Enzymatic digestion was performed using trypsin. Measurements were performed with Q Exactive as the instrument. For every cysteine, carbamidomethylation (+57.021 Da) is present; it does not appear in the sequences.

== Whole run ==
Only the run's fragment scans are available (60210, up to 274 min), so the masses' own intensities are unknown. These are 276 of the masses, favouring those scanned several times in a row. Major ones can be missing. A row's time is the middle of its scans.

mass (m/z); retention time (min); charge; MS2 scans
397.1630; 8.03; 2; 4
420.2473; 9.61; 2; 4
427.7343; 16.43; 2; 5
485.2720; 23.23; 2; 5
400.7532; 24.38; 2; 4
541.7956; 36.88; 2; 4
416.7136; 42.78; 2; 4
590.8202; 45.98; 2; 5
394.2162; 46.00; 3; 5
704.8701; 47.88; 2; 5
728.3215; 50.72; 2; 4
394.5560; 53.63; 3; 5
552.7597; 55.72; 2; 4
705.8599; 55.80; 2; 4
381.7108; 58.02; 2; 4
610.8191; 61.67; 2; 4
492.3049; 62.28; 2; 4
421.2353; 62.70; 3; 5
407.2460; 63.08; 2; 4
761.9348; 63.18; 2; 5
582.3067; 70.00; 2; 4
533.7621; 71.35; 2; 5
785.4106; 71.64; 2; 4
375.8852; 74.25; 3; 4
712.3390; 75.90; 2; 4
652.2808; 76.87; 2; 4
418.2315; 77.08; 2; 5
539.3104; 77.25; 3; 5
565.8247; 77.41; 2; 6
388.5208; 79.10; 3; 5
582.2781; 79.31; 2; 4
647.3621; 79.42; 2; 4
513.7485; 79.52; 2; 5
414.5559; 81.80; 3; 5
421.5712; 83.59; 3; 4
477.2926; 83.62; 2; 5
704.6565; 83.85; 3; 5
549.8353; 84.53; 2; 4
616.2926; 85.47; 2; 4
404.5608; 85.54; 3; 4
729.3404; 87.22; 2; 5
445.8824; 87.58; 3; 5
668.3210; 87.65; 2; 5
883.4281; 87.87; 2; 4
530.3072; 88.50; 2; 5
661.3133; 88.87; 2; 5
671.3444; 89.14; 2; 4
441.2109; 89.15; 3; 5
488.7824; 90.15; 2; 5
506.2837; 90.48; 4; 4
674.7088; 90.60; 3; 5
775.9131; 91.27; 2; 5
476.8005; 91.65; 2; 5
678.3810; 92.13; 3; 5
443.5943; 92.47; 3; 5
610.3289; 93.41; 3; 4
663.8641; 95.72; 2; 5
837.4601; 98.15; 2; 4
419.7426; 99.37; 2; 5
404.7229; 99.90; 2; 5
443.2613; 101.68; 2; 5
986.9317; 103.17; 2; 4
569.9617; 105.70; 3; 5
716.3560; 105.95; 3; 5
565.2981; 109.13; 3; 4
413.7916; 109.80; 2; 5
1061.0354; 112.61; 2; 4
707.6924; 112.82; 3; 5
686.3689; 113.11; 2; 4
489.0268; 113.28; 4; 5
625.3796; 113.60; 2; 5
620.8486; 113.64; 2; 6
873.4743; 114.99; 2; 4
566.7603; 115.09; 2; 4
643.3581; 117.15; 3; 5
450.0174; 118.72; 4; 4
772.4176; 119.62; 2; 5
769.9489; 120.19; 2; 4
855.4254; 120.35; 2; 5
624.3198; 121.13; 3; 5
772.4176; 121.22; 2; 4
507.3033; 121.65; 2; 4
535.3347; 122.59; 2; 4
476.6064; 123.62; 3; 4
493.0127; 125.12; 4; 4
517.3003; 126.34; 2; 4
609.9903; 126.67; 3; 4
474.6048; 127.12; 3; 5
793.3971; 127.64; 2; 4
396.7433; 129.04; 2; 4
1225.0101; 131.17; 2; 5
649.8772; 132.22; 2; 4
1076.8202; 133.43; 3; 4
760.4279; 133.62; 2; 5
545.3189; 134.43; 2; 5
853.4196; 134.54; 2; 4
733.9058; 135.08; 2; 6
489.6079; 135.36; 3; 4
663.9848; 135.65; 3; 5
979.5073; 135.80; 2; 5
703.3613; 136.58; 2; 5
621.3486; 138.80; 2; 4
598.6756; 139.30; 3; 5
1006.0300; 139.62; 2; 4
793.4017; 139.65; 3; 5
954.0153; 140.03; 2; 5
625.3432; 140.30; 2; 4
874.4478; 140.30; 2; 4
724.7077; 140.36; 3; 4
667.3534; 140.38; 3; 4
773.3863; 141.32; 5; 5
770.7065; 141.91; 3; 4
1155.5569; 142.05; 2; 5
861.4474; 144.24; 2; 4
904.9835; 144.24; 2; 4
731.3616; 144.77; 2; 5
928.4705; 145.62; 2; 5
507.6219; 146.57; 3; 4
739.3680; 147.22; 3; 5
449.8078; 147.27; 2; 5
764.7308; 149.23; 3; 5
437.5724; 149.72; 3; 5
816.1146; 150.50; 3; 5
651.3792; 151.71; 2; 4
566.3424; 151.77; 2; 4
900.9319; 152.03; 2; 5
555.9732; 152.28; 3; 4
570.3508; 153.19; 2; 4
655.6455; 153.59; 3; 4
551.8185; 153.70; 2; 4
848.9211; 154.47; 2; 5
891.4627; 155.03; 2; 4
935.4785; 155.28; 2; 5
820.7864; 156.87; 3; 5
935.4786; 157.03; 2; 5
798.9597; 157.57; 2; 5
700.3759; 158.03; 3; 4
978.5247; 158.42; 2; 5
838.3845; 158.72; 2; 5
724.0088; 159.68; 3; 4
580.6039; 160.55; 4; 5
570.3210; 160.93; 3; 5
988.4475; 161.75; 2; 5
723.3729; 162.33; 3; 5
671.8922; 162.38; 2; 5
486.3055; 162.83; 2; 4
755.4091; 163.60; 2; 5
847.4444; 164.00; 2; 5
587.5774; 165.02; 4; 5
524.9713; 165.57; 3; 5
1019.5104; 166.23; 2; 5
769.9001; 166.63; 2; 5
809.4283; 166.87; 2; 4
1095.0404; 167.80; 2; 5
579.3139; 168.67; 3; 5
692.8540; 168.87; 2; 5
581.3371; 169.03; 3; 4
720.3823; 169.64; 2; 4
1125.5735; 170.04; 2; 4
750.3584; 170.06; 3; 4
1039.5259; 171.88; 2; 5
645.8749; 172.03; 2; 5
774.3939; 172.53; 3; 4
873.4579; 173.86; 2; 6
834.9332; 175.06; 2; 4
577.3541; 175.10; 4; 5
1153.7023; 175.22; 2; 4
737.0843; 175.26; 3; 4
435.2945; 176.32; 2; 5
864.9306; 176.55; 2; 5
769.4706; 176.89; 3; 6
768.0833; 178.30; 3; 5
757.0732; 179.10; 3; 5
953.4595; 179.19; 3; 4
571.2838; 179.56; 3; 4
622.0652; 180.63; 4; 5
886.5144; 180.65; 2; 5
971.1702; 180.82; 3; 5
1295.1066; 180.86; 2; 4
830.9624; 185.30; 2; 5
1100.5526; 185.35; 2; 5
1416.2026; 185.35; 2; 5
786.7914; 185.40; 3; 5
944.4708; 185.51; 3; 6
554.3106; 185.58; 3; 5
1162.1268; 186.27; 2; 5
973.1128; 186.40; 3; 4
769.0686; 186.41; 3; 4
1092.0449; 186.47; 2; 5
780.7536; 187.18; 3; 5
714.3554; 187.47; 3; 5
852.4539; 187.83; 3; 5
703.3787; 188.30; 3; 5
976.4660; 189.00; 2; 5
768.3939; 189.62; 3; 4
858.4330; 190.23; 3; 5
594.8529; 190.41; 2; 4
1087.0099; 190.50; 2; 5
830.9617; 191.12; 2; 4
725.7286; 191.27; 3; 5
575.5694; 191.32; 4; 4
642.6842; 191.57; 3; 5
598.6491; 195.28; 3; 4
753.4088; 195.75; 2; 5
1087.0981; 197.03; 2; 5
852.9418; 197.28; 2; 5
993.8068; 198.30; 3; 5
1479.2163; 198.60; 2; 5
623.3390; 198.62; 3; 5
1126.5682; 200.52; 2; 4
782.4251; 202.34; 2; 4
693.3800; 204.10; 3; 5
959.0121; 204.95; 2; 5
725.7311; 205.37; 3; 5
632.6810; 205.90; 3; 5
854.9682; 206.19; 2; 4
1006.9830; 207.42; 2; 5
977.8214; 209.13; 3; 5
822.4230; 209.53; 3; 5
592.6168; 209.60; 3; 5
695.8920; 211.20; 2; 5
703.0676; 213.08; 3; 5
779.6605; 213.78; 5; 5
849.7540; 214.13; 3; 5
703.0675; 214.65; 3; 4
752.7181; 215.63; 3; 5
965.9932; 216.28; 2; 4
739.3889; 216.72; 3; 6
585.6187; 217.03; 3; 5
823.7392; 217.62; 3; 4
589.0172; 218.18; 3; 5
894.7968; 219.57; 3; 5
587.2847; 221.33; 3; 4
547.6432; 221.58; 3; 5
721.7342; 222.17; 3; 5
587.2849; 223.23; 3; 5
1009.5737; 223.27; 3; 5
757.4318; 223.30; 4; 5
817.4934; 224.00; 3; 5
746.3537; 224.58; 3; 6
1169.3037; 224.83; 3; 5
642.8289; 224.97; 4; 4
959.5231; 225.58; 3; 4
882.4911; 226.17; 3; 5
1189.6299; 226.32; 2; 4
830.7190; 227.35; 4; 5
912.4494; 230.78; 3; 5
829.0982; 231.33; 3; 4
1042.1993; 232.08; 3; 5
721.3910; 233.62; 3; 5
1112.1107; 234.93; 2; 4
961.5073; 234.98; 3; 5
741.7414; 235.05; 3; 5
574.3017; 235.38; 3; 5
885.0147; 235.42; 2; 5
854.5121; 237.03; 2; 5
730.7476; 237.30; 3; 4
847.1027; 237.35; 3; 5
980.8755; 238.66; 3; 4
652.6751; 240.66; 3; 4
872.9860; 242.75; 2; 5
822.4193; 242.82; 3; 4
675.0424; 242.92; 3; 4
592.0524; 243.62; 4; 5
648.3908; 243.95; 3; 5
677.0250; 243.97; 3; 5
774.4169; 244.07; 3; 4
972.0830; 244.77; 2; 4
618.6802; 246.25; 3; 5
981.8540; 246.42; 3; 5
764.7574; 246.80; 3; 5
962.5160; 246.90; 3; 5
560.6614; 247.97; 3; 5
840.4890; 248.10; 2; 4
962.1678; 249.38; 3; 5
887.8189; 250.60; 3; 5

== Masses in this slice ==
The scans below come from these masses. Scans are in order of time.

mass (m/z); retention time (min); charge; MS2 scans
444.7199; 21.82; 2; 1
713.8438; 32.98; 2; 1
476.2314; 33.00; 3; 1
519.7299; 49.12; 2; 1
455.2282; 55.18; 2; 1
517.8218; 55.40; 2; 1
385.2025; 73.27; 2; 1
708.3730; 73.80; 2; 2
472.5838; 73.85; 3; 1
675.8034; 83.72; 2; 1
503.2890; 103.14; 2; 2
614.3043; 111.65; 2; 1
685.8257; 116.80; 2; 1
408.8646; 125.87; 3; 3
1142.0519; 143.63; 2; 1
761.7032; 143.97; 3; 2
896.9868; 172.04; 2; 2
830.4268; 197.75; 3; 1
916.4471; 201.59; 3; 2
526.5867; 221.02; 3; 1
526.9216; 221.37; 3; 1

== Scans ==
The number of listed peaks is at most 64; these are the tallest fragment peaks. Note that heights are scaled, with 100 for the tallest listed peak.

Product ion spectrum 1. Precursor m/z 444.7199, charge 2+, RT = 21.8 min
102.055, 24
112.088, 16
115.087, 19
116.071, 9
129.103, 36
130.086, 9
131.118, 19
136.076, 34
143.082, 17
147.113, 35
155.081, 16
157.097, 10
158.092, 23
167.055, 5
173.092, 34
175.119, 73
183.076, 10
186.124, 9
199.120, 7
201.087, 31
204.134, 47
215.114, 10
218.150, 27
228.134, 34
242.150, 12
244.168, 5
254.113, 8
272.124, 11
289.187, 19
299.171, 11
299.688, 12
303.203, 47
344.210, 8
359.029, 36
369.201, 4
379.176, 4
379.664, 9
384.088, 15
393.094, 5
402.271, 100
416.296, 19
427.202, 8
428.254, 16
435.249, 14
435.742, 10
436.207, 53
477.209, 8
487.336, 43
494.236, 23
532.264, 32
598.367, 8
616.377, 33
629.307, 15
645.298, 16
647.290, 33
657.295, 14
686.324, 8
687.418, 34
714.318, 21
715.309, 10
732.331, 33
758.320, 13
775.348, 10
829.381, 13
Identified fragments: y1 +R = 175.119, y5 = 645.298, y6 +S = 732.331, b4 = 494.236, b5 +Y = 657.295, b6 +G = 714.318, y1-NH3 = 158.092, y2-NH3 = 215.114, y6-NH3 = 715.309, b4-NH3 = 477.209, a5 = 629.307, a6 = 686.324, precursor-NH3^2 = 436.207, imm(R-NH3) = 112.088, imm(Y) = 136.076
Sequence: RSSYYGR (confidence 98%)

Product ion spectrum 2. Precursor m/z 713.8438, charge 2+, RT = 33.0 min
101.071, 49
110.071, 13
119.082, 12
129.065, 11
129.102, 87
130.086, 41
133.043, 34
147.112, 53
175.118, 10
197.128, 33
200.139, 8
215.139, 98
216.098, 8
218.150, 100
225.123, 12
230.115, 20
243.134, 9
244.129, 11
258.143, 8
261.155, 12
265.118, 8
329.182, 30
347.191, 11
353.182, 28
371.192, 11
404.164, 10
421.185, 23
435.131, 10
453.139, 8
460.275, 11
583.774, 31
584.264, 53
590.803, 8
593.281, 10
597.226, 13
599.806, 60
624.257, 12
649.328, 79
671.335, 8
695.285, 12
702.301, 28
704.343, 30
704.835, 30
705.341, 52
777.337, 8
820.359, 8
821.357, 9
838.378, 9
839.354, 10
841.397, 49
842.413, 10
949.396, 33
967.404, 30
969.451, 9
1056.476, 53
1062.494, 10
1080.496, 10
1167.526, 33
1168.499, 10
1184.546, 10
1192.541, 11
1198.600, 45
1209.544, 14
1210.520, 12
Identified fragments: none
Sequence: no reliable match

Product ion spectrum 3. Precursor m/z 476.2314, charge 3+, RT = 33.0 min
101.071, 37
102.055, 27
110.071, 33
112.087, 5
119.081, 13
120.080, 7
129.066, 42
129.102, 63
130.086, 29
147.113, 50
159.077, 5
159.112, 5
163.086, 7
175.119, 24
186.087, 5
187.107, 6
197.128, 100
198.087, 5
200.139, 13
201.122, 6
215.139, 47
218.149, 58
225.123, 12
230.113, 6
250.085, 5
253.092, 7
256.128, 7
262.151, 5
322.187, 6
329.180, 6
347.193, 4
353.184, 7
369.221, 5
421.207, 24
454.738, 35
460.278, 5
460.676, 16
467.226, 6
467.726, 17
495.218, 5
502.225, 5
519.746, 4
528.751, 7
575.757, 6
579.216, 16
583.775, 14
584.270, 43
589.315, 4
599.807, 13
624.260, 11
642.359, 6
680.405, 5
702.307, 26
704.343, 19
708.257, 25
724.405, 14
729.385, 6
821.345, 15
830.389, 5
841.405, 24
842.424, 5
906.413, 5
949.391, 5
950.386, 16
Identified fragments: none
Sequence: none found

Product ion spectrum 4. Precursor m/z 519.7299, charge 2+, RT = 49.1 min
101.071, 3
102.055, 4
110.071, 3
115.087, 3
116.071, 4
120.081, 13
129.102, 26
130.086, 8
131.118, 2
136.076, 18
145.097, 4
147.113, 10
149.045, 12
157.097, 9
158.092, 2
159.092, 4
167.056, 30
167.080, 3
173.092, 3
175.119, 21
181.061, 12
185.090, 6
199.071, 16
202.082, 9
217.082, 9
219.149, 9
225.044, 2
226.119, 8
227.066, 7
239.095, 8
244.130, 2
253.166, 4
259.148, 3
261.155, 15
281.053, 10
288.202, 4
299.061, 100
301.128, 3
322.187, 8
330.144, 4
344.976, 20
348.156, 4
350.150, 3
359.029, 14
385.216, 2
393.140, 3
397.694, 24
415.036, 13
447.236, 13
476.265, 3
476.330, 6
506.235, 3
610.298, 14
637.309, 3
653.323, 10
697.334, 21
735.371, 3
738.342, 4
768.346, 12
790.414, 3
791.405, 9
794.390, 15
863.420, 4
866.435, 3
Identified fragments: y1 +K = 147.113, y2 +N = 261.155, y3 +W = 447.236, y4 +Y = 610.298, y5 +S = 697.334, y6 +P = 794.390, y6^2 = 397.694, y1-H2O = 129.102, y1-NH3 = 130.086, y2-NH3 = 244.130, b2-H2O = 227.066, a1 = 102.055, a2 = 217.082, PSY-H2O internal = 330.144, PSY internal = 348.156, imm(Y) = 136.076, imm(W) = 159.092
Sequence: EDPSYWNK (confidence 98%)

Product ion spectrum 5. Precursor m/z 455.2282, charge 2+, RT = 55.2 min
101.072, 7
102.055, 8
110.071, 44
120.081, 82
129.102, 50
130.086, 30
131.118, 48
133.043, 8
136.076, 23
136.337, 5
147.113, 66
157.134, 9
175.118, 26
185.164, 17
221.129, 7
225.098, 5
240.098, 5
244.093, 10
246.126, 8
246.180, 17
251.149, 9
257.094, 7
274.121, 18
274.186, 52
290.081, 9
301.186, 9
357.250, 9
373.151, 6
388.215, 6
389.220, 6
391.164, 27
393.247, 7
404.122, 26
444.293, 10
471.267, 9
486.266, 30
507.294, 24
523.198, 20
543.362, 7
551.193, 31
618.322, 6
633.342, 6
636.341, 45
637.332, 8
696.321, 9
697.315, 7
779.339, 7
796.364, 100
Identified fragments: y1 +K = 147.113, y2 +V = 246.180, y3 +F = 393.247, y4 +N = 507.294, y5 +E = 636.341, y6 +C = 796.364, b2 +LC = 274.121, y1-H2O = 129.102, y1-NH3 = 130.086, y5-H2O = 618.322, y6-NH3 = 779.339, a2 = 246.126, EN internal = 244.093, CE internal = 290.081, CEN internal = 404.122, CENF internal = 551.193, imm(E) = 102.055, imm(F) = 120.081, imm(C(cam)) = 133.043
Sequence: LCENFVK (confidence 98%)

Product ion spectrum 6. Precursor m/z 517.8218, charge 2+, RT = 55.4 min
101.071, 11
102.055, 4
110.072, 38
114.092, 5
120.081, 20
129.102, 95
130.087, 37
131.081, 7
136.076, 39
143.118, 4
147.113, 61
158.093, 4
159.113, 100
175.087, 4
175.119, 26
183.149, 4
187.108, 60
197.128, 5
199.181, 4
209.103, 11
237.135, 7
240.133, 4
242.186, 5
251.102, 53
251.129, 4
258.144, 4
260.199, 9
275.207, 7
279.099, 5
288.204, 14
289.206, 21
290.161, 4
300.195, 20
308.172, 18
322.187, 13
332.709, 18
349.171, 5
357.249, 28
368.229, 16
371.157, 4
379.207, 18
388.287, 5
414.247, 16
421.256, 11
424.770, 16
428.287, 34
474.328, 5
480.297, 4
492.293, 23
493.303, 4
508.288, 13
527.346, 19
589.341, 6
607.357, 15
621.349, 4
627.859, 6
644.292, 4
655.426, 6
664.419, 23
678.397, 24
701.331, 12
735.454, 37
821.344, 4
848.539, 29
Identified fragments: y1 +K = 147.113, y2 +L = 260.199, y3 +P = 357.249, y4 +A = 428.287, y5 +V = 527.346, y6 +H = 664.419, y6^2 = 332.709, y7 +A = 735.454, y7^2 = 368.229, y8 +I = 848.539, y8^2 = 424.770, b2 +SV = 187.108, b3 +I = 300.195, b5 +AH = 508.288, b6 +V = 607.357, b7 +A = 678.397, y1-H2O = 129.102, y1-NH3 = 130.087, y2-H2O = 242.186, b6-H2O = 589.341, a2 = 159.113, a5 = 480.297, AH internal = 209.103, HV internal = 237.135, AHV internal = 308.172, IAH internal = 322.187, AHVA internal = 379.207, VIAH internal = 421.256, imm(H) = 110.072
Sequence: SVIAHVAPLK (confidence 99%)

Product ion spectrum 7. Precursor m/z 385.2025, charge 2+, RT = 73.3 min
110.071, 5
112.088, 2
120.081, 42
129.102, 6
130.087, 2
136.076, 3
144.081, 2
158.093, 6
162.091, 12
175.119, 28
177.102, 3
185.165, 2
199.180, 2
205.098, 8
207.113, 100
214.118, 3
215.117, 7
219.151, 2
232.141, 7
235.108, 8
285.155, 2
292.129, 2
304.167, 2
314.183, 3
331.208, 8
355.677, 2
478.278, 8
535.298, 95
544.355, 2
Identified fragments: y1 +R = 175.119, y2 +G = 232.141, y3 +V = 331.208, y4 +F = 478.278, y5 +G = 535.298, b2 +SF = 235.108, b3 +G = 292.129, y1-NH3 = 158.093, y3-NH3 = 314.183, a2 = 207.113, FG-CO internal = 177.102, FG internal = 205.098, GFV internal = 304.167, imm(R-NH3) = 112.088, imm(F) = 120.081
Sequence: SFGFVGR (confidence 98%)

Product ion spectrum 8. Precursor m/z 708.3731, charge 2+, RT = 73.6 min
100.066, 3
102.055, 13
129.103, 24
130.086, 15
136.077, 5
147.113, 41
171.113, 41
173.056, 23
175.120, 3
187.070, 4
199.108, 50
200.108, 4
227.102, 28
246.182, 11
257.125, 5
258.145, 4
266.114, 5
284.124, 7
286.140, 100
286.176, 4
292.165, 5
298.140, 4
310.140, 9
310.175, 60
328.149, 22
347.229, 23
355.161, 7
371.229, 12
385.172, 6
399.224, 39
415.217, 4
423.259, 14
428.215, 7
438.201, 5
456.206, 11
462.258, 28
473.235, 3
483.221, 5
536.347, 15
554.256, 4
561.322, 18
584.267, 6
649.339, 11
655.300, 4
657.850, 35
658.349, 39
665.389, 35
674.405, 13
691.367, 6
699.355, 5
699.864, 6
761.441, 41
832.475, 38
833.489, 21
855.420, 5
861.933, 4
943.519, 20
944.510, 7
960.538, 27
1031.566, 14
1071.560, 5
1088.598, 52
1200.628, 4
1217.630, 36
Identified fragments: none
Sequence: unknown

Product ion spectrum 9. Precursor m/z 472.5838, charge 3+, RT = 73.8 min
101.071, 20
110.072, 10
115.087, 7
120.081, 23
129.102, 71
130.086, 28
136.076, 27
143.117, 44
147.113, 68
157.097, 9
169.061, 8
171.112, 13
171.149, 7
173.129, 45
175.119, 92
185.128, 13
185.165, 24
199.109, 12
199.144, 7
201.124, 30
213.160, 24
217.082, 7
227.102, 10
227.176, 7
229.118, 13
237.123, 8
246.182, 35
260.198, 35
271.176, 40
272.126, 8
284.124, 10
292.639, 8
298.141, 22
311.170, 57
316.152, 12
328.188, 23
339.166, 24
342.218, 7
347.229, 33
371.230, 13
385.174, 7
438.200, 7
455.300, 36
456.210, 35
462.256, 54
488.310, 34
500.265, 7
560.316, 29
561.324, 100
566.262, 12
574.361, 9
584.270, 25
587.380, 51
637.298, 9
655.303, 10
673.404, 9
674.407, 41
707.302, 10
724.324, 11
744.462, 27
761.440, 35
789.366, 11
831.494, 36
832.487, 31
Identified fragments: none
Sequence: no peptide assigned

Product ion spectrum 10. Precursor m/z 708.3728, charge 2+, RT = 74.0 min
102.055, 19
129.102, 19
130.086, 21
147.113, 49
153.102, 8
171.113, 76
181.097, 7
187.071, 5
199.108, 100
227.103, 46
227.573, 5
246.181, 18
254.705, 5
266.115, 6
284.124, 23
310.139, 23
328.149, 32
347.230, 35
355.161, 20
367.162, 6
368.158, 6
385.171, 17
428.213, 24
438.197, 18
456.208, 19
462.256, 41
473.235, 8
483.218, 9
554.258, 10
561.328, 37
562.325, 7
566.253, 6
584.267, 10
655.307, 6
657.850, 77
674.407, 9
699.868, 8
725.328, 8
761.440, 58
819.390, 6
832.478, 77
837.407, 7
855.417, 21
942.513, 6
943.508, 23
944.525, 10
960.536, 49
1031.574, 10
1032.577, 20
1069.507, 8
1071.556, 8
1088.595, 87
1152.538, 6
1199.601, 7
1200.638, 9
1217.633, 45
Identified fragments: none
Sequence: unidentified

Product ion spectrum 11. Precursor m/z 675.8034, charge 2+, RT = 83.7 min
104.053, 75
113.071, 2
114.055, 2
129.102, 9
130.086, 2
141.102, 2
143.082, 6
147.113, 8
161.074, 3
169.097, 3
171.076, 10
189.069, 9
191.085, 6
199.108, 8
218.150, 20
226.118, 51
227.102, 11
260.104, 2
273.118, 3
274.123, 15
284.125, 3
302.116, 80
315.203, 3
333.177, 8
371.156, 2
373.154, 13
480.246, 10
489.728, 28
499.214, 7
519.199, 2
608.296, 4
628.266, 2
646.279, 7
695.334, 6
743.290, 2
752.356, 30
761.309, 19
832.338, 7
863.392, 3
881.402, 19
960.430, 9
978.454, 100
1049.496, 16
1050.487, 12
Identified fragments: y1 +K = 147.113, y2 +A = 218.150, y3 +D = 333.177, y4 +F = 480.246, y5 +Q = 608.296, y6 +S = 695.334, y7 +G = 752.356, y8 +E = 881.402, y9 +P = 978.454, y9^2 = 489.728, y10 +A = 1049.496, b1 +[Acetyl]-A = 114.055, b2 +G = 171.076, b3 +M = 302.116, b4 +A = 373.154, y1-H2O = 129.102, y1-NH3 = 130.086, y8-H2O = 863.392, y9-H2O = 960.430, a2 = 143.082, a3 = 274.123, AP-CO internal = 141.102, GM-CO internal = 161.074, AP internal = 169.097, GM internal = 189.069, PE-CO internal = 199.108, PE internal = 227.102, GMA internal = 260.104, GSQ internal = 273.118, PEG internal = 284.125, PEGS internal = 371.156, PEGSQ internal = 499.214, PEGSQF internal = 646.279, imm(M) = 104.053
Sequence: [Acetyl]-AGMAPEGSQFDAK (confidence 99%)

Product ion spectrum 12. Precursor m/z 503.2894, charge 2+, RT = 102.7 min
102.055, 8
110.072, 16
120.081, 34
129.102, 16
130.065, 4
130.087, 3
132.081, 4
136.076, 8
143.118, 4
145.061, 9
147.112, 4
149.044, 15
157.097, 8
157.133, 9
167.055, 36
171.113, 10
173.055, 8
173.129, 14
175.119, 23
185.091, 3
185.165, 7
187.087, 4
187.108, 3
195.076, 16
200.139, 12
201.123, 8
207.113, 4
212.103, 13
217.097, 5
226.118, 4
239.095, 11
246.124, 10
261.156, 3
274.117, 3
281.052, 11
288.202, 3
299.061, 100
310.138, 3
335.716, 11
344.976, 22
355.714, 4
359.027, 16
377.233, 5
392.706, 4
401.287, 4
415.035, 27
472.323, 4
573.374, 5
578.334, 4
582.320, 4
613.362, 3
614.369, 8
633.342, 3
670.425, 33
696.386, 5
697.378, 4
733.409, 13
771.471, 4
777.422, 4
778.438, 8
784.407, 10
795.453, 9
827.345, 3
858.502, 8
Identified fragments: y1 +R = 175.119, y2 +L = 288.202, y3 +L = 401.287, y4 +A = 472.323, y5 +T = 573.374, y6 +P = 670.425, y6^2 = 335.716, y7 +T = 771.471, y8 +S = 858.502, y7-H2O^2 = 377.233, b2-H2O = 217.097, a2 = 207.113, imm(F) = 120.081
Sequence: FSTPTALLR (confidence 99%)

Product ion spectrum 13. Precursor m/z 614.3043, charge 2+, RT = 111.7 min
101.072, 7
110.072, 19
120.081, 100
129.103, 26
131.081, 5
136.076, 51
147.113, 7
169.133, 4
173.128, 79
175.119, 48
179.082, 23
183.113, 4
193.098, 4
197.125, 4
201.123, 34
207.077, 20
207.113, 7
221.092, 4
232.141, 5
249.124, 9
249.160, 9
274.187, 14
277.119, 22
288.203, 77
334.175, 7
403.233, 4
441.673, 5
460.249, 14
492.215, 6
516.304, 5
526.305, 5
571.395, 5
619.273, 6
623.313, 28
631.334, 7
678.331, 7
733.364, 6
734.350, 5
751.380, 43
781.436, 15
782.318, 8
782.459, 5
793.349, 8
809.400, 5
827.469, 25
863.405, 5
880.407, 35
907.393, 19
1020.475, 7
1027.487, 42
Identified fragments: y1 +R = 175.119, y2 +I = 288.203, y3 +D = 403.233, y4 +G = 460.249, y5 +Y = 623.313, y6 +Q = 751.380, y7 +E = 880.407, y8 +F = 1027.487, b2 +SL = 201.123, y6-H2O = 733.364, y6-NH3 = 734.350, y7-NH3 = 863.405, b2-H2O = 183.113, a2 = 173.128, YG-CO internal = 193.098, YG internal = 221.092, FE-CO internal = 249.124, FE internal = 277.119, imm(Q) = 101.072, imm(F) = 120.081, imm(Y) = 136.076
Sequence: SLFEQYGDIR (confidence 99%)

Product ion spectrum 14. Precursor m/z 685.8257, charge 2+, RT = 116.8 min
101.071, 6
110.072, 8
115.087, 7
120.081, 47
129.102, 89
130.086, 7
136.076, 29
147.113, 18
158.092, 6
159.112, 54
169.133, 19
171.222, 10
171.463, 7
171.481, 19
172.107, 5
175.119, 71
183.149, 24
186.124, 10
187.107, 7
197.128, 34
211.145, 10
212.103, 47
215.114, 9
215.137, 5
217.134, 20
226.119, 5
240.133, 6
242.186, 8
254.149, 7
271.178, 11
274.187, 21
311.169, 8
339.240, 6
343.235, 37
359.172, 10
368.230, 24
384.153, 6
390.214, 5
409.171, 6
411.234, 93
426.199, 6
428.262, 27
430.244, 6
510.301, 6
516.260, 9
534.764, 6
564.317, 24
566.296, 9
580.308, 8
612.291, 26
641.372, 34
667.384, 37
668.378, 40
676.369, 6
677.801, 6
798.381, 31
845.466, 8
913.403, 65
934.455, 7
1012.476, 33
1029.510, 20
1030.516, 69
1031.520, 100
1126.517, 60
Identified fragments: y1 +R = 175.119, y2 +V = 274.187, y4 +YE[Methyl] = 580.308, y6 +M[Oxidation]A = 798.381, y7 +D = 913.403, y8 +V = 1012.476, y9 +N = 1126.517, y10^2 +P = 612.291, b3 +FPN = 359.172, y1-NH3 = 158.092, a2 = 217.134, PNV internal = 311.169, PNVD internal = 426.199, imm(F) = 120.081, imm(Y) = 136.076
Sequence: FPNVDM[Oxidation]AYE[Methyl]VR (confidence 85%); else another sequence or form (confidence 15%)

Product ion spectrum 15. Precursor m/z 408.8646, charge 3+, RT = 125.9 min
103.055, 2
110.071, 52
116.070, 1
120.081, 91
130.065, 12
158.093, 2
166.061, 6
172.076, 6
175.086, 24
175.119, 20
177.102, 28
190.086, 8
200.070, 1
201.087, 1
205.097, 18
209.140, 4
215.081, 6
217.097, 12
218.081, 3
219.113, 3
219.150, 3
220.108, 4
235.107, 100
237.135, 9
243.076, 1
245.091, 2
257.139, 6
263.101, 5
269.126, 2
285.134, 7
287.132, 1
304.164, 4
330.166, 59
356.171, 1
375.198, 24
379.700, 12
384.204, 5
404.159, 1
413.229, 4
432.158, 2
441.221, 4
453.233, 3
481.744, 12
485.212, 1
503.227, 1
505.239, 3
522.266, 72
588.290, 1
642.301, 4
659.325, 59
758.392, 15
Identified fragments: y1 +R = 175.119, y2 +E = 304.164, y3 +A = 375.198, y4 +F = 522.266, y5 +H = 659.325, y5^2 = 330.166, y6 +V = 758.392, y6^2 = 379.700, y7^2 +F = 453.233, y8^2 +G = 481.744, b2 +DF = 263.101, y1-NH3 = 158.093, y2-NH3 = 287.132, y4-NH3 = 505.239, y5-NH3 = 642.301, b2-H2O = 245.091, a2 = 235.107, FG-CO internal = 177.102, AE internal = 201.087, FG internal = 205.097, VH-CO internal = 209.140, FA internal = 219.113, VH internal = 237.135, HF-CO internal = 257.139, HF internal = 285.134, HFA internal = 356.171, FVH internal = 384.204, GFVH internal = 441.221, HFAE internal = 485.212, imm(H) = 110.071, imm(F) = 120.081
Sequence: DFGFVHFAER (confidence 99%)

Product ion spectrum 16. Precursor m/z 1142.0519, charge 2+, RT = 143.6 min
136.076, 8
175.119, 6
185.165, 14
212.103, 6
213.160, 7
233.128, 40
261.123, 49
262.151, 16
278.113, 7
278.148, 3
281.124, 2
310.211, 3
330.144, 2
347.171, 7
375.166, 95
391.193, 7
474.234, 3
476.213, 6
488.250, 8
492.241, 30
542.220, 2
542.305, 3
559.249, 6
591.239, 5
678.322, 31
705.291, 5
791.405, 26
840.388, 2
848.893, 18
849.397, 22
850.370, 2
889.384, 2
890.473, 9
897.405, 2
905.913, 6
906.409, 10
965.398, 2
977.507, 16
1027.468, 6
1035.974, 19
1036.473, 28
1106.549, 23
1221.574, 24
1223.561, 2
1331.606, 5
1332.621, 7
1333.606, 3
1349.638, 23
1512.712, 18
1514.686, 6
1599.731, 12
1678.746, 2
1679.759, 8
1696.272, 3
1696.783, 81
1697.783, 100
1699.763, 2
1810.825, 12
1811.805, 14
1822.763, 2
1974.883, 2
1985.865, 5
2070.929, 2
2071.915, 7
Identified fragments: y1 +R = 175.119, y2 +S = 262.151, y3 +E = 391.193, y4 +T = 492.241, y5 +W = 678.322, y6 +L = 791.405, y7 +V = 890.473, y8 +S = 977.507, y9 +E = 1106.549, y10 +D = 1221.574, b2 +LV = 213.160, b3 +P = 310.211, y4-H2O = 474.234, a2 = 185.165, PYN internal = 375.166, imm(Y) = 136.076
Sequence: LVPYNPEVM[Oxidation]DESVLWTESR picked at isotope +3 (confidence 98%)

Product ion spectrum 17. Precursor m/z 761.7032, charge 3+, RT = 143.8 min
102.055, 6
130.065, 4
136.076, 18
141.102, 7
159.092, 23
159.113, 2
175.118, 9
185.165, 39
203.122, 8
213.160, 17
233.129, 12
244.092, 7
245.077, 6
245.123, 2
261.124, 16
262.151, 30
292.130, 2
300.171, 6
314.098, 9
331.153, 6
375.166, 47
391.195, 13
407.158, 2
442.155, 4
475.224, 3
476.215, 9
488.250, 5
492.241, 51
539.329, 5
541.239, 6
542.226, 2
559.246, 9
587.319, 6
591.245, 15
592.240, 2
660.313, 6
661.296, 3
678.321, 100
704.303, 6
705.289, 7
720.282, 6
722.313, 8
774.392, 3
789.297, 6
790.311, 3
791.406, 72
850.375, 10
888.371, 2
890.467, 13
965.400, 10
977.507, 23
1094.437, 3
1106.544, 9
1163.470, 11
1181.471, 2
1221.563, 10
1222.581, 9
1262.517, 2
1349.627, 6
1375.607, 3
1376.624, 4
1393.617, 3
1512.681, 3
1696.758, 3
Identified fragments: y1 +R = 175.118, y2 +S = 262.151, y3 +E = 391.195, y4 +T = 492.241, y5 +W = 678.321, y6 +L = 791.406, y7 +V = 890.467, y8 +S = 977.507, y9 +E = 1106.544, y10 +D = 1221.563, b2 +LV = 213.160, b5 +PYN = 587.319, y2-NH3 = 245.123, y5-H2O = 660.313, y5-NH3 = 661.296, y5-NH3^2 = 331.153, a2 = 185.165, PY-CO internal = 233.129, DE internal = 245.077, PY internal = 261.124, LW internal = 300.171, PYN internal = 375.166, imm(E) = 102.055, imm(Y) = 136.076, imm(W) = 159.092
Sequence: LVPYNPEVM[Oxidation]DESVLWTESR picked at isotope +3 (confidence 95%)

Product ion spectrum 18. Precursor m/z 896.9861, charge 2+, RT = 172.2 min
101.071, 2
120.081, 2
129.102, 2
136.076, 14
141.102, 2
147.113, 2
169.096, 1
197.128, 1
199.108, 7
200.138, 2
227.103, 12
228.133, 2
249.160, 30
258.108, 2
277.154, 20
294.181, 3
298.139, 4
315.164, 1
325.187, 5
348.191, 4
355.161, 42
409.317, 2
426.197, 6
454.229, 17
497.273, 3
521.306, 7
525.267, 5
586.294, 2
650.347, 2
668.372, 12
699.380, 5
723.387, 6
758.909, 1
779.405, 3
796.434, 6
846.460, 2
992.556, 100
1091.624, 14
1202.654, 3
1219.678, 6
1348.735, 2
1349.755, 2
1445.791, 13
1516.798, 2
Identified fragments: y1 +K = 147.113, y2 +F = 294.181, y5 +GGL = 521.306, y6 +F = 668.372, y7 +Q = 796.434, y9 +PV = 992.556, y10 +V = 1091.624, y11 +Q = 1219.678, y12 +E = 1348.735, y13 +P = 1445.791, y13^2 = 723.387, y14 +A = 1516.798, y14^2 = 758.909, b2 +YI = 277.154, b3 +A = 348.191, y1-H2O = 129.102, y7-NH3 = 779.405, y11-NH3 = 1202.654, a2 = 249.160, AP-CO internal = 141.102, AP internal = 169.096, VP internal = 197.128, PE-CO internal = 199.108, QV-CO internal = 200.138, PE internal = 227.103, QV internal = 228.133, EQ internal = 258.108, APE internal = 298.139, QVP internal = 325.187, PEQ internal = 355.161, APEQ internal = 426.197, PEQV internal = 454.229, PVQFGG internal = 586.294, PEQVPV internal = 650.347, imm(Q) = 101.071, imm(F) = 120.081, imm(Y) = 136.076
Sequence: YIAPEQVPVQFGGLFK (confidence 99%)

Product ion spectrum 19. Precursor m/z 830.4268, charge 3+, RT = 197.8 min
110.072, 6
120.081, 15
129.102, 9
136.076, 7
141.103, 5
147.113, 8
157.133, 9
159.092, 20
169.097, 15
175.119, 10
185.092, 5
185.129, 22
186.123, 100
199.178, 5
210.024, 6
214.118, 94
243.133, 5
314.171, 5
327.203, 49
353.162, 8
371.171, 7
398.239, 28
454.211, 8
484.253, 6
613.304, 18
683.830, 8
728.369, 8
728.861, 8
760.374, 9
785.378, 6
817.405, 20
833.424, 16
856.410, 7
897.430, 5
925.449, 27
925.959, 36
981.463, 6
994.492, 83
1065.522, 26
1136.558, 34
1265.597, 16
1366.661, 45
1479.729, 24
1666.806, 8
Identified fragments: y1 +R = 175.119, y4 +YQF = 613.304, y5 +F = 760.374, y6 +H = 897.430, y7 +P = 994.492, y8 +A = 1065.522, y9 +A = 1136.558, y10 +E = 1265.597, y11 +T = 1366.661, y11^2 = 683.830, y12 +L = 1479.729, y13^2 +W = 833.424, y15^2 +PS = 925.449, b2 +NV = 214.118, b3 +I = 327.203, b4 +A = 398.239, y16-NH3^2 = 981.463, a2 = 186.123, AP-CO internal = 141.103, IA-CO internal = 157.133, AP internal = 169.097, PS internal = 185.092, IA internal = 185.129, IE internal = 243.133, AIE internal = 314.171, PSW-H2O internal = 353.162, PSW internal = 371.171, PSWL internal = 484.253, imm(H) = 110.072, imm(F) = 120.081, imm(Y) = 136.076, imm(W) = 159.092, y15^2 isotope = 925.959
Sequence: NVIAIEPSWLTEAAPHFYQFR (confidence 99%)

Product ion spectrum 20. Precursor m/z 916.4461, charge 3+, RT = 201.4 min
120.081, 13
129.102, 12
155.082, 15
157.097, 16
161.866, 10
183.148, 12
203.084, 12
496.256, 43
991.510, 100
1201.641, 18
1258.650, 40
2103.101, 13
Identified fragments: y9 = 991.510, y9^2 = 496.256, y11 +PL = 1201.641, b2 +MA = 203.084, y1-H2O = 129.102, GP internal = 155.082, VG internal = 157.097
Sequence: MALDDLCGITGENVGPLPGYIEDAVK (confidence 60%); else another sequence or form (confidence 40%)

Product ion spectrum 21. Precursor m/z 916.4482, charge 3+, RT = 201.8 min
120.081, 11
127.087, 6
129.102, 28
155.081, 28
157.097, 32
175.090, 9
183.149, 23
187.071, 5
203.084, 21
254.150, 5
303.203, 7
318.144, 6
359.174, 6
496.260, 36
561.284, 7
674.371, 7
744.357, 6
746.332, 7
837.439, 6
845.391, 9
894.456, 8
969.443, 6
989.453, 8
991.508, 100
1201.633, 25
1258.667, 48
Identified fragments: y5 = 561.284, y6 +I = 674.371, y7 +Y = 837.439, y8 +G = 894.456, y9 +P = 991.508, y9^2 = 496.260, y11 +PL = 1201.633, y12 +G = 1258.667, b2 +MA = 203.084, b9 = 989.453, y1-H2O = 129.102, a2 = 175.090, GP-CO internal = 127.087, GP internal = 155.081, VG internal = 157.097, GE internal = 187.071, VGP internal = 254.150, PGY internal = 318.144
Sequence: MALDDLCGITGENVGPLPGYIEDAVK (confidence 90%)

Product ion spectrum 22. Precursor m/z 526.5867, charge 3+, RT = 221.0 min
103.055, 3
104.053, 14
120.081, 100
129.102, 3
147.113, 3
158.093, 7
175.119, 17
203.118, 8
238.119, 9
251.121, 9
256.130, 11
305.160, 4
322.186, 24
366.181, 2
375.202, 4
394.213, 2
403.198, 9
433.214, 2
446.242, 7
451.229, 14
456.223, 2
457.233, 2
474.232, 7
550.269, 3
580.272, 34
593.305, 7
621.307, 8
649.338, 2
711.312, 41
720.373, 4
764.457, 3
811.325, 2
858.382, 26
Identified fragments: y1 +R = 175.119, y2 +F = 322.186, y3 +E = 451.229, y4 +E = 580.272, y5 +M = 711.312, y6 +F = 858.382, b3 +APS = 256.130, b5 +AF = 474.232, b6 +F = 621.307, b7 +V = 720.373, y1-NH3 = 158.093, y2-NH3 = 305.160, y3-H2O = 433.214, b3-H2O = 238.119, b5-H2O = 456.223, a5 = 446.242, a6 = 593.305, AFF internal = 366.181, FFV internal = 394.213, PSAF internal = 403.198, PSAFF internal = 550.269, PSAFFV internal = 649.338, imm(M) = 104.053, imm(F) = 120.081
Sequence: APSAFFVFMEEFR (confidence 99%)

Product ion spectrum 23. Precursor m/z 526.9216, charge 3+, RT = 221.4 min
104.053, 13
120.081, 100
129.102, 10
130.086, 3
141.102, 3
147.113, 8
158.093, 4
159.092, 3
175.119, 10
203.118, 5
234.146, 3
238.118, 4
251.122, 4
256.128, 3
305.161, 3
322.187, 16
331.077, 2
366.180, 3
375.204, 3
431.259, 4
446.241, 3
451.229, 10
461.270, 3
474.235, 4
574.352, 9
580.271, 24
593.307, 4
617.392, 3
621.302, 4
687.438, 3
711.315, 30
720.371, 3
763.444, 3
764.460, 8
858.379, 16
Identified fragments: y1 +R = 175.119, y2 +F = 322.187, y3 +E = 451.229, y4 +E = 580.271, y5 +M = 711.315, y6 +F = 858.379, b3 +APS = 256.128, b5 +AF = 474.235, b6 +F = 621.302, b7 +V = 720.371, y1-NH3 = 158.093, y2-NH3 = 305.161, b3-H2O = 238.118, a2 = 141.102, a5 = 446.241, a6 = 593.307, AFF internal = 366.180, imm(M) = 104.053, imm(F) = 120.081
Sequence: APSAFFVFMEEFR picked at isotope +1 (confidence 99%)

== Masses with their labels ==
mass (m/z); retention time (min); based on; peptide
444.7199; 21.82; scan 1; RSSYYGR
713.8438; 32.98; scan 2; no label
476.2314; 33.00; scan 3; no label
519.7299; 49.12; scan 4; EDPSYWNK
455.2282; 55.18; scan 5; LCENFVK
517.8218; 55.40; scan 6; SVIAHVAPLK
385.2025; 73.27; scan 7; SFGFVGR
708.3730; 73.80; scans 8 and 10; no label
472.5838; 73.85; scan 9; no label
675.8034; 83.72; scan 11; [Acetyl]-AGMAPEGSQFDAK
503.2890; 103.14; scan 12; FSTPTALLR
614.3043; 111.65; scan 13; SLFEQYGDIR
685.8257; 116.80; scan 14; FPNVDM[Oxidation]AYE[Methyl]VR
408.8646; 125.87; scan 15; DFGFVHFAER
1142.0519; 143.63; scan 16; LVPYNPEVM[Oxidation]DESVLWTESR picked at isotope +3
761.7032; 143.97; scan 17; LVPYNPEVM[Oxidation]DESVLWTESR picked at isotope +3
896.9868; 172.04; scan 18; YIAPEQVPVQFGGLFK
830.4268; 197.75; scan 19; NVIAIEPSWLTEAAPHFYQFR
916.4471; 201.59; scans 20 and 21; MALDDLCGITGENVGPLPGYIEDAVK
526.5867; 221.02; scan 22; APSAFFVFMEEFR
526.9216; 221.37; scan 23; APSAFFVFMEEFR picked at isotope +1